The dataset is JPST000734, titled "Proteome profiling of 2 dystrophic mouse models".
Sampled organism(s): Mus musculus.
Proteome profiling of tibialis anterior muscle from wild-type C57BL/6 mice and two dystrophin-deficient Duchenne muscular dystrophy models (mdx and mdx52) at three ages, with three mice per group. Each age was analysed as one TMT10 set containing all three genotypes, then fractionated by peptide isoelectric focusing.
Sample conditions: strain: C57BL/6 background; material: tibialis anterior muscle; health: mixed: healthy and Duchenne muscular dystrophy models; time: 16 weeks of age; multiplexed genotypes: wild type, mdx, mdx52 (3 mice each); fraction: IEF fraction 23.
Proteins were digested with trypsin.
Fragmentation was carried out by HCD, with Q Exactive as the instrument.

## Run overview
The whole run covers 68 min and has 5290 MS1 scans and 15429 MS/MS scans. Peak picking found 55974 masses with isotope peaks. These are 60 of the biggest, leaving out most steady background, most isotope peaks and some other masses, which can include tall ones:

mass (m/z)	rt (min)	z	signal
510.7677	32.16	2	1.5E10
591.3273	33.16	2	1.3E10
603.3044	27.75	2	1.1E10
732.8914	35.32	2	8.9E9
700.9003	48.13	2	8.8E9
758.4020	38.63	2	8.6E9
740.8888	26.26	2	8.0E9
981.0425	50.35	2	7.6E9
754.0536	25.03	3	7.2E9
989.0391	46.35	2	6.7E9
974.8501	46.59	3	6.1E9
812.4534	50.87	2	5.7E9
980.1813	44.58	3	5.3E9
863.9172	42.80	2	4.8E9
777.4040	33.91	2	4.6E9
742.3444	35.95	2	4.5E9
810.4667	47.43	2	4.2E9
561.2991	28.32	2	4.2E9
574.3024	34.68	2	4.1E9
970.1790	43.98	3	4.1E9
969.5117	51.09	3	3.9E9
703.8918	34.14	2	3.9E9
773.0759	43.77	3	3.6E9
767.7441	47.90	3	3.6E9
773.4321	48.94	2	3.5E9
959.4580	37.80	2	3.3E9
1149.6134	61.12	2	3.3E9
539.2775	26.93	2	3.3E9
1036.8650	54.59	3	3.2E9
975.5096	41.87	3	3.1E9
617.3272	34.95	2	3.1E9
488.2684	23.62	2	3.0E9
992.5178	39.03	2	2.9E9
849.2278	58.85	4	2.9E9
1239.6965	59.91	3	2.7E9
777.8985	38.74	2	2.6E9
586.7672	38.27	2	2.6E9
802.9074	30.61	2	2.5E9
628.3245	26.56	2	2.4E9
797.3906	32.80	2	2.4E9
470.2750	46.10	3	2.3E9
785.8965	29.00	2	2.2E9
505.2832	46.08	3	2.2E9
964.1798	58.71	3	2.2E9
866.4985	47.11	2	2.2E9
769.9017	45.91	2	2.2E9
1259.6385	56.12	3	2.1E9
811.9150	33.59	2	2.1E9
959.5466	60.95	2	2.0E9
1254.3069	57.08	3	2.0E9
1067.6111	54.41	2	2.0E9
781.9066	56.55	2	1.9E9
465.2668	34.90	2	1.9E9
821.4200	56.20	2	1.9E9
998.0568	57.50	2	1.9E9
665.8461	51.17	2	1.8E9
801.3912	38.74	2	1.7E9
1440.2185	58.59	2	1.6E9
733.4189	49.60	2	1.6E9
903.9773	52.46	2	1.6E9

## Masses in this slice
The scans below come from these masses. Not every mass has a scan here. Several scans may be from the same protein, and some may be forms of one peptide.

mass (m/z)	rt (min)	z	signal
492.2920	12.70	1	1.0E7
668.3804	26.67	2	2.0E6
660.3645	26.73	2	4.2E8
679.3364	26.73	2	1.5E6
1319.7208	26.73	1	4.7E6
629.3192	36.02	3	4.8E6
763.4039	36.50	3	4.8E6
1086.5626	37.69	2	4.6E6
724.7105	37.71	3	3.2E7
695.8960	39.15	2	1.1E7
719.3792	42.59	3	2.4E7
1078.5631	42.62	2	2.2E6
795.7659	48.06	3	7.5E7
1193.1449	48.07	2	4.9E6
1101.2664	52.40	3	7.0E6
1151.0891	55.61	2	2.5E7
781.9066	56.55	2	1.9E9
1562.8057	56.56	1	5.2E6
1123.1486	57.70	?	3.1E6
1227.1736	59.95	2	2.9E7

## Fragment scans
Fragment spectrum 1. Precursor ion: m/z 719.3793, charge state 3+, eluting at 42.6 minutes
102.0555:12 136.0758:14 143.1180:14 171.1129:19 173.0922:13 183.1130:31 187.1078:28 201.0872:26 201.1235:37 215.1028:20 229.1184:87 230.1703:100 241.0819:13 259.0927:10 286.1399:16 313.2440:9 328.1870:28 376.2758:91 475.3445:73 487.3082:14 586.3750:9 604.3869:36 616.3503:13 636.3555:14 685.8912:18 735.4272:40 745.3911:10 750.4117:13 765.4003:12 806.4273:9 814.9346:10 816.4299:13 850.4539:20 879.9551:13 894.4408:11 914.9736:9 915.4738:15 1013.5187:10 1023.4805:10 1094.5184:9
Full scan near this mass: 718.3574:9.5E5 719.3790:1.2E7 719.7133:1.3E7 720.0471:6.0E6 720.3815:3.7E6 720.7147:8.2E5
Sequence: IDVAEEEK(+229.16)YDMEVK(+229.16) (very strong)
Protein: Troponin I, fast skeletal muscle (Tnni2, P13412)
What each peak is: 102.0555 (immonium E) | 136.0758 (immonium Y) | 143.1180 (internal VA-28) | 171.1129 (internal VA) | 173.0922 (internal AE-28) | 187.1078 (internal DV-28) | 201.0872 (internal AE) | 201.1235 (a2) | 215.1028 (internal DV) | 229.1184 (b2) | 230.1703 (whole tag) | 241.0819 (internal EE-18) | 259.0927 (internal EE) | 286.1399 (internal DVA) | 328.1870 (b3) | 376.2758 (y1) | 475.3445 (y2) | 487.3082 (internal EK(+229.16)) | 586.3750 (y3-18) | 604.3869 (y3) | 616.3503 (internal EEK(+229.16)) | 636.3555 (internal K(+229.16)YD) | 685.8912 (y7^2) | 735.4272 (y4) | 745.3911 (internal EEEK(+229.16)) | 750.4117 (y8^2) | 765.4003 (internal EK(+229.16)YD) | 806.4273 (y9-17^2) | 814.9346 (y9^2) | 850.4539 (y5) | 914.9736 (y11^2) | 915.4738 (y11^2 isotope) | 1013.5187 (y6)

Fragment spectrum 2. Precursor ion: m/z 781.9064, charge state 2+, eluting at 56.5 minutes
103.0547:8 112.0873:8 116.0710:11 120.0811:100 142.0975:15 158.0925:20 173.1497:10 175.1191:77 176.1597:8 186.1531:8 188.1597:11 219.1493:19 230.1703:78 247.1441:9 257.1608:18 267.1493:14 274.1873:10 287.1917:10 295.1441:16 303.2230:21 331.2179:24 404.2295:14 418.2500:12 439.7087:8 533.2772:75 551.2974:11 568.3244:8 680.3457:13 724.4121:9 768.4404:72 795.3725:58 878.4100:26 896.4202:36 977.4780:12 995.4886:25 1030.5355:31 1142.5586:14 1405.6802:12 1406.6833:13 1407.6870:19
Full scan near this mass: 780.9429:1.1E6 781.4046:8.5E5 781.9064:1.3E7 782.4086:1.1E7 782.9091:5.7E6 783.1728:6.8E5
Sequence: (+229.16)-TSDFDTVFFVR (very strong)
Protein: Myosin-binding protein C, fast-type (Mybpc2, Q5XKE0)
What each peak is: 112.0873 (immonium R-17) | 120.0811 (immonium F) | 158.0925 (y1-17) | 175.1191 (y1) | 219.1493 (internal VF-28) | 230.1703 (whole tag) | 247.1441 (internal VF) | 257.1608 (y2-17) | 267.1493 (internal FF-28) | 274.1873 (y2) | 295.1441 (internal FF) | 303.2230 (a1) | 331.2179 (b1) | 404.2295 (y3-17) | 418.2500 (b2) | 533.2772 (b3) | 551.2974 (y4-17) | 568.3244 (y4) | 680.3457 (b4) | 768.4404 (y6) | 795.3725 (b5) | 878.4100 (b6-18) | 896.4202 (b6) | 977.4780 (b7-18) | 995.4886 (b7) | 1030.5355 (y8) | 1142.5586 (b8)

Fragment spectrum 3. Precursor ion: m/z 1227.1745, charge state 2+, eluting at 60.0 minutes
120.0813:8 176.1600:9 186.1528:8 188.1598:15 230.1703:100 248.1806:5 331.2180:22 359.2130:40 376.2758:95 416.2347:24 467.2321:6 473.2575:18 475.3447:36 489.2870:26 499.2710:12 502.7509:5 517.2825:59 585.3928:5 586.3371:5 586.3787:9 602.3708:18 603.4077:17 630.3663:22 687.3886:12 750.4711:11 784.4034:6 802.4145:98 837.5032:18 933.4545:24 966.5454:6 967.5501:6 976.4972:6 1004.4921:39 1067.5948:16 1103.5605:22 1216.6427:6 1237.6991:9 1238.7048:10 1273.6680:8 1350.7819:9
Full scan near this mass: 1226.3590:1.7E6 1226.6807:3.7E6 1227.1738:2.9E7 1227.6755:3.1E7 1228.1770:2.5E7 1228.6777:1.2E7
Sequence: (+229.16)-EGTIGDMAVLGITESFQVK(+229.16) (very strong)
Protein: T-complex protein 1 subunit beta (Cct2, P80314)
What each peak is: 120.0813 (immonium F) | 230.1703 (whole tag) | 331.2180 (a1) | 359.2130 (b1) | 376.2758 (y1) | 416.2347 (b2) | 475.3447 (y2) | 489.2870 (a3) | 499.2710 (b3-18) | 517.2825 (b3) | 585.3928 (y3-18) | 586.3787 (y3-17) | 602.3708 (a4) | 603.4077 (y3) | 630.3663 (b4) | 687.3886 (b5) | 750.4711 (y4) | 784.4034 (b6-18) | 802.4145 (b6) | 837.5032 (y5) | 933.4545 (b7) | 966.5454 (y6) | 967.5501 (y6 isotope) | 976.4972 (a8) | 1004.4921 (b8) | 1067.5948 (y7) | 1103.5605 (b9) | 1216.6427 (b10) | 1237.6991 (y9) | 1238.7048 (y9 isotope) | 1273.6680 (b11) | 1350.7819 (y10)

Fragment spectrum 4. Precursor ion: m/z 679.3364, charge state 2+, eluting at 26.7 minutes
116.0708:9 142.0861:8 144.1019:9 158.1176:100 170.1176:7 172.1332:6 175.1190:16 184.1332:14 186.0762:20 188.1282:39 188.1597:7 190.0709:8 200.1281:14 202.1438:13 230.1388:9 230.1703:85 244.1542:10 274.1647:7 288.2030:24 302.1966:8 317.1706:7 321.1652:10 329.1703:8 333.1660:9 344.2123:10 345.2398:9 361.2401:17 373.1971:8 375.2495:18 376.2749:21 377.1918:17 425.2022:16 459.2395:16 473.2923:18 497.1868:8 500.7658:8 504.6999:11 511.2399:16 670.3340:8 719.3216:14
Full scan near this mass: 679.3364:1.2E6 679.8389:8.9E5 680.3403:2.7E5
Sequence: (+229.16)-NDEELNK(+229.16) + a calcium ion in place of two protons (+37.947 Da) (site open) (very weak)
Protein: Histone H2A type 1-B (H2ac4, C0HKE1) (or a close relative), if the peptide is right
What each peak is: 230.1703 (whole tag) | 344.2123 (b1) | 376.2749 (y1) | 459.2395 (b2) | 473.2923 (y2-17) | 670.3340 (precursor-18^2)

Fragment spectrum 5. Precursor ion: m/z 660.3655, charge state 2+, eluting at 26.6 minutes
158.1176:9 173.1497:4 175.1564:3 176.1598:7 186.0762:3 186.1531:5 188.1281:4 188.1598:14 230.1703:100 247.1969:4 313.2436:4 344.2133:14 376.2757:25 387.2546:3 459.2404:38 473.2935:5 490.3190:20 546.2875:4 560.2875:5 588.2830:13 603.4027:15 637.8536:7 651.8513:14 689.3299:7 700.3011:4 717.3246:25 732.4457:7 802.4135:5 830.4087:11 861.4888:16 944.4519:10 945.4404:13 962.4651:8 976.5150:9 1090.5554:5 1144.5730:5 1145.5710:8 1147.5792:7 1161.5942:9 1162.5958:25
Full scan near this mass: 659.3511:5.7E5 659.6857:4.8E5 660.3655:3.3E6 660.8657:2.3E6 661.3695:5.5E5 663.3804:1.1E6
Sequence: (+229.16)-NDEELNK(+229.16) (very strong)
Protein: Histone H2A type 1-B (H2ac4, C0HKE1) (or a close relative)
What each peak is: 230.1703 (whole tag) | 344.2133 (b1) | 376.2757 (y1) | 459.2404 (b2) | 473.2935 (y2-17) | 490.3190 (y2) | 560.2875 (a3) | 588.2830 (b3) | 603.4027 (y3) | 651.8513 (precursor-17^2) | 689.3299 (a4) | 700.3011 (b4-17) | 717.3246 (b4) | 732.4457 (y4) | 802.4135 (a5) | 830.4087 (b5) | 861.4888 (y5) | 944.4519 (b6) | 976.5150 (y6)

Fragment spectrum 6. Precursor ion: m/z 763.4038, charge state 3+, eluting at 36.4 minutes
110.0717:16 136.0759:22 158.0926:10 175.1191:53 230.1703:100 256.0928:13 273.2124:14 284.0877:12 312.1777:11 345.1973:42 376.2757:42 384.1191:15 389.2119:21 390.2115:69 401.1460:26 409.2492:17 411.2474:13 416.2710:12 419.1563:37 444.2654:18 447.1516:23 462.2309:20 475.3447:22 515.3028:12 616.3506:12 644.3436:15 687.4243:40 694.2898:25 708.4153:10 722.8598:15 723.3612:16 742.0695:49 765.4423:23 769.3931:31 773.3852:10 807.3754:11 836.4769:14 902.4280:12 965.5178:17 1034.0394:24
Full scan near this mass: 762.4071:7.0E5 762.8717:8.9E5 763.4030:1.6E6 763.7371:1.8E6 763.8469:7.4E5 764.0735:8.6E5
Sequence: (+229.16)-DVAEEEK(+229.16)YDM(+15.99)EVK(+229.16) (very strong)
Protein: Troponin I, fast skeletal muscle (Tnni2, P13412)
What each peak is: 136.0759 (immonium Y) | 230.1703 (whole tag) | 345.1973 (b1) | 376.2757 (y1) | 416.2710 (a2) | 444.2654 (b2) | 475.3447 (y2) | 515.3028 (b3) | 616.3506 (a4) | 644.3436 (b4) | 687.4243 (y4-64) | 742.0695 (precursor-64^3) | 769.3931 (b9^2) | 773.3852 (b5) | 902.4280 (b6) | 965.5178 (y6-64)

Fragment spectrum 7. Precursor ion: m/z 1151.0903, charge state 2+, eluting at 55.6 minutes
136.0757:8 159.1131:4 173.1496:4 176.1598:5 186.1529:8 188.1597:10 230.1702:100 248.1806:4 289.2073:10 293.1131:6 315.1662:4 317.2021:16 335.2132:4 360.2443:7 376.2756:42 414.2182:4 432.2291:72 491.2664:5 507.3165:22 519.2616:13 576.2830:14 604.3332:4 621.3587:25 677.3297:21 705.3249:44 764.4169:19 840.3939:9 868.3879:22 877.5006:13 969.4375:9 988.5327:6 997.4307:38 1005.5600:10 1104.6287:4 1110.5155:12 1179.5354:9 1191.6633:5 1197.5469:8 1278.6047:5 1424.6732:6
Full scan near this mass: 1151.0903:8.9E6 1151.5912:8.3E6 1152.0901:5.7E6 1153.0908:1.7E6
Sequence: (+229.16)-SDSGEYELSVQIE(+14.02)NMK(+229.16) (strong)
Protein: Myosin-binding protein C, fast-type (Mybpc2, Q5XKE0)
What each peak is: 136.0757 (immonium Y) | 230.1702 (whole tag) | 289.2073 (a1) | 293.1131 (internal EY) | 315.1662 (internal SVQ) | 317.2021 (b1) | 376.2756 (y1) | 414.2182 (b2-18) | 432.2291 (b2) | 491.2664 (a3) | 507.3165 (y2) | 519.2616 (b3) | 576.2830 (b4) | 604.3332 (y3-17) | 621.3587 (y3) | 677.3297 (a5) | 705.3249 (b5) | 764.4169 (y4) | 840.3939 (a6) | 868.3879 (b6) | 877.5006 (y5) | 969.4375 (a7) | 988.5327 (y6-17) | 997.4307 (b7) | 1005.5600 (y6) | 1104.6287 (y7) | 1110.5155 (b8) | 1179.5354 (b9-18) | 1191.6633 (y8) | 1197.5469 (b9) | 1278.6047 (b10-18) | 1424.6732 (b11)

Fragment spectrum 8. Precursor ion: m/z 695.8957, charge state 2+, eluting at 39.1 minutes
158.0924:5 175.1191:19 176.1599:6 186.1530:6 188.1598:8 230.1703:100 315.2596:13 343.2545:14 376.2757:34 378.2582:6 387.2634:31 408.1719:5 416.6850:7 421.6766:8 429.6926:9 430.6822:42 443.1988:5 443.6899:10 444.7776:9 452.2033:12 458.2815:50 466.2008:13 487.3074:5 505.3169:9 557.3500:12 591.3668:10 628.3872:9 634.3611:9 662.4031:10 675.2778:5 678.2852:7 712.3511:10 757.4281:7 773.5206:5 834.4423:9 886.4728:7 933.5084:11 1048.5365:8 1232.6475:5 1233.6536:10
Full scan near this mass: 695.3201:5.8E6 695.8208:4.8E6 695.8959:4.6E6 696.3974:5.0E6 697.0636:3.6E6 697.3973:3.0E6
Sequence: (+229.16)-IDVAEEEK(+229.16) (very strong)
Protein: Troponin I, fast skeletal muscle (Tnni2, P13412)
What each peak is: 230.1703 (whole tag) | 315.2596 (a1) | 343.2545 (b1) | 376.2757 (y1) | 458.2815 (b2) | 487.3074 (y2-18) | 505.3169 (y2) | 557.3500 (b3) | 628.3872 (b4) | 634.3611 (y3) | 757.4281 (b5) | 834.4423 (y5) | 886.4728 (b6) | 933.5084 (y6) | 1048.5365 (y7)

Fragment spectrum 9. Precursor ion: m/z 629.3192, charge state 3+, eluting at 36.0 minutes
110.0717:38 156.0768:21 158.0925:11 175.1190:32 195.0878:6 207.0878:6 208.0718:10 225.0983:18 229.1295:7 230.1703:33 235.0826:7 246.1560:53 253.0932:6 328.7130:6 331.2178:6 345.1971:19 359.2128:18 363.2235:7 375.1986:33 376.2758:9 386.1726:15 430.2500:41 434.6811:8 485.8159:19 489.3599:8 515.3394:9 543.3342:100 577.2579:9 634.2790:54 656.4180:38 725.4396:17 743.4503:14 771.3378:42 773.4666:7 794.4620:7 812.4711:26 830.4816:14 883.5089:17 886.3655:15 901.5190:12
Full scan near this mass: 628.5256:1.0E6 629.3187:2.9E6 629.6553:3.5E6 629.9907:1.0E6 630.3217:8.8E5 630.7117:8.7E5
Sequence: (+229.16)-EALLSSAVDHGSDEAR (very strong)
Protein: T-complex protein 1 subunit beta (Cct2, P80314)
What each peak is: 110.0717 (immonium H) | 158.0925 (y1-17) | 175.1190 (y1) | 195.0878 (internal HG) | 225.0983 (internal DH-28) | 229.1295 (y2-17) | 230.1703 (whole tag) | 246.1560 (y2) | 253.0932 (internal DH) | 331.2178 (a1) | 359.2128 (b1) | 375.1986 (y3) | 386.1726 (y7^2) | 430.2500 (b2) | 434.6811 (y8-18^2) | 515.3394 (a3) | 543.3342 (b3) | 577.2579 (y5) | 634.2790 (y6) | 656.4180 (b4) | 725.4396 (b5-18) | 743.4503 (b5) | 771.3378 (y7) | 812.4711 (b6-18) | 830.4816 (b6) | 883.5089 (b7-18) | 886.3655 (y8) | 901.5190 (b7)

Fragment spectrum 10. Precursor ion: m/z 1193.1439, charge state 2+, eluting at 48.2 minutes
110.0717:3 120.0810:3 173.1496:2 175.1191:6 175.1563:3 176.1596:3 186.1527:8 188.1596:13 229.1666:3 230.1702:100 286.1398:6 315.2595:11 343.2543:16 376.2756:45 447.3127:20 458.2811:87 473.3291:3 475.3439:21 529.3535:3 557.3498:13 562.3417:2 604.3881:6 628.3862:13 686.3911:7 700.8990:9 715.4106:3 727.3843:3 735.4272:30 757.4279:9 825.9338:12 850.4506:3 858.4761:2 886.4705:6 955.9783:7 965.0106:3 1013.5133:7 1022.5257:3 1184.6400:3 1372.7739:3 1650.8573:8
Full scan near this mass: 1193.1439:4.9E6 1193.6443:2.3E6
Compared with scan 1, the neutral mass is about 229.16 Da heavier. The peaks in common include that scan's y1, y2, y3, y4, y5 and y6. Moved by the same mass: scan 1's b2 to 458.2811, b3 to 557.3498.
Sequence: (+229.16)-IDVAEEEK(+229.16)YDMEVK(+229.16) (very strong)
Protein: Troponin I, fast skeletal muscle (Tnni2, P13412)
What each peak is: 230.1702 (whole tag) | 286.1398 (internal DVA) | 315.2595 (a1) | 343.2543 (b1) | 376.2756 (y1) | 458.2811 (b2) | 475.3439 (y2) | 529.3535 (a3) | 557.3498 (b3) | 604.3881 (y3) | 628.3862 (b4) | 735.4272 (y4) | 757.4279 (b5) | 825.9338 (b10^2) | 850.4506 (y5) | 858.4761 (a6) | 886.4705 (b6) | 955.9783 (b12^2) | 1013.5133 (y6) | 1184.6400 (precursor-17^2) | 1372.7739 (b8) | 1650.8573 (b10)

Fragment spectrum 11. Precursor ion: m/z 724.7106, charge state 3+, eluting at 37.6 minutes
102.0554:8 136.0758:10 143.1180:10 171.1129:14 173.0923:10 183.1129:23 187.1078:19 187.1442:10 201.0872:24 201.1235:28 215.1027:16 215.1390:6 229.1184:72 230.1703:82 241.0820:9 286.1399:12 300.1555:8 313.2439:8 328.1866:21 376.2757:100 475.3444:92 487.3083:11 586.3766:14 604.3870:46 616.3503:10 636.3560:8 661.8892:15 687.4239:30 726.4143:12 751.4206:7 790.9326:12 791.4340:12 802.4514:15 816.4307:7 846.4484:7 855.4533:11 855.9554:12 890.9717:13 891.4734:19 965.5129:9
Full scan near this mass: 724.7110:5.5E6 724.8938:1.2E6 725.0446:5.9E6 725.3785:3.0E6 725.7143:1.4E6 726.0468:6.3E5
Compared with scan 1, this peptide measures about 15.99 Da heavier. Recurring here: that scan's b2, b3, y1, y2 and y3. Moved by the same mass: scan 1's y4 to 751.4206.
Sequence: IDVAEEEK(+229.16)YDM(+15.99)EVK(+229.16) (strong)
Protein: Troponin I, fast skeletal muscle (Tnni2, P13412)
What each peak is: 102.0554 (immonium E) | 136.0758 (immonium Y) | 143.1180 (internal VA-28) | 171.1129 (internal VA) | 173.0923 (internal AE-28) | 187.1078 (internal DV-28) | 201.0872 (internal AE) | 201.1235 (a2) | 215.1027 (internal DV) | 229.1184 (b2) | 230.1703 (whole tag) | 286.1399 (internal DVA) | 300.1555 (internal VAE) | 328.1866 (b3) | 376.2757 (y1) | 475.3444 (y2) | 487.3083 (internal EK(+229.16)) | 586.3766 (y3-18) | 604.3870 (y3) | 616.3503 (internal EEK(+229.16)) | 636.3560 (internal K(+229.16)YD) | 687.4239 (y4-64) | 751.4206 (y4) | 802.4514 (y5-64) | 965.5129 (y6-64)

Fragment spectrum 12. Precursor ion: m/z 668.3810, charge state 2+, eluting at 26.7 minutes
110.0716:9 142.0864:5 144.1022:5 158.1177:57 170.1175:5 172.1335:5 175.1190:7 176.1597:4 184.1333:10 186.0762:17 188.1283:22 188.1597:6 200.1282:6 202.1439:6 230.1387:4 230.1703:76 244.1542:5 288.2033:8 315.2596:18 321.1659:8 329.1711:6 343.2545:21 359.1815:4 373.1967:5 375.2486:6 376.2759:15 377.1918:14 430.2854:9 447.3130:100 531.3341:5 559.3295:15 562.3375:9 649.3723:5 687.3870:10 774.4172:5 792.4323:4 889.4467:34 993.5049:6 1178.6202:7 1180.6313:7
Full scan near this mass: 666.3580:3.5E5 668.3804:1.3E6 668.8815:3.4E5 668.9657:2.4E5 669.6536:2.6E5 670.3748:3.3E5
Sequence: (+229.16)-ISEQSDAK(+229.16) (very strong)
Protein: ATP synthase F(1) complex subunit alpha, mitochondrial (Atp5f1a, Q03265)
What each peak is: 230.1703 (whole tag) | 315.2596 (a1) | 343.2545 (b1) | 376.2759 (y1) | 430.2854 (b2) | 447.3130 (y2) | 531.3341 (a3) | 559.3295 (b3) | 562.3375 (y3) | 649.3723 (y4) | 687.3870 (b4) | 774.4172 (b5) | 889.4467 (b6) | 993.5049 (y7)

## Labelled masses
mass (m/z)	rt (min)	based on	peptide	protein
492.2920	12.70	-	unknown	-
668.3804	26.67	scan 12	(+229.16)-ISEQSDAK(+229.16)	Atp5f1a
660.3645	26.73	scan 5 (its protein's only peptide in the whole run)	(+229.16)-NDEELNK(+229.16)	H2ac4 (or a close relative) (rests on one peptide)
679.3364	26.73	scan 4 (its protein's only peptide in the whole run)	(+229.16)-NDEELNK(+229.16) with a calcium ion in place of two protons (+37.947 Da) (unlocalised) (only a guess)	H2ac4 (or a close relative), if the peptide is right (rests on one peptide)
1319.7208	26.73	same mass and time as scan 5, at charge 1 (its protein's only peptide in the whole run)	(+229.16)-NDEELNK(+229.16)	H2ac4 (or a close relative) (rests on one peptide)
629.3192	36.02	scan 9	(+229.16)-EALLSSAVDHGSDEAR	Cct2
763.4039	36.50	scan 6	(+229.16)-DVAEEEK(+229.16)YDM(+15.99)EVK(+229.16)	Tnni2
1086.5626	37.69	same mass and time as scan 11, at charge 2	IDVAEEEK(+229.16)YDM(+15.99)EVK(+229.16)	Tnni2
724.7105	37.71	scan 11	IDVAEEEK(+229.16)YDM(+15.99)EVK(+229.16)	Tnni2
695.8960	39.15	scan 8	(+229.16)-IDVAEEEK(+229.16)	Tnni2
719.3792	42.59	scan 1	IDVAEEEK(+229.16)YDMEVK(+229.16)	Tnni2
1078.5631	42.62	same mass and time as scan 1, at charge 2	IDVAEEEK(+229.16)YDMEVK(+229.16)	Tnni2
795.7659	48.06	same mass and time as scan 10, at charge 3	(+229.16)-IDVAEEEK(+229.16)YDMEVK(+229.16)	Tnni2
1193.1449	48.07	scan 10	(+229.16)-IDVAEEEK(+229.16)YDMEVK(+229.16)	Tnni2
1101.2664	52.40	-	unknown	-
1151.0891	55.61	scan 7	(+229.16)-SDSGEYELSVQIE(+14.02)NMK(+229.16)	Mybpc2
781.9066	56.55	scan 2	(+229.16)-TSDFDTVFFVR	Mybpc2
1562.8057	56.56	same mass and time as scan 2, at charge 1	(+229.16)-TSDFDTVFFVR	Mybpc2
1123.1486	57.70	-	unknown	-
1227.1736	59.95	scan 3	(+229.16)-EGTIGDMAVLGITESFQVK(+229.16)	Cct2

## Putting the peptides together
- Scans 1, 6, 8, 10 and 11: 3 peptides of Troponin I, fast skeletal muscle (Tnni2, P13412). These scans cover residues 72-85 of its 182 residues.
- Scans 2 and 7: 2 peptides of Myosin-binding protein C, fast-type (Mybpc2, Q5XKE0). These scans cover residues 885-895 and 900-915 of its 1136 residues.
- Scans 3 and 9: 2 peptides of T-complex protein 1 subunit beta (Cct2, P80314). These scans cover residues 139-154 and 482-500 of its 535 residues.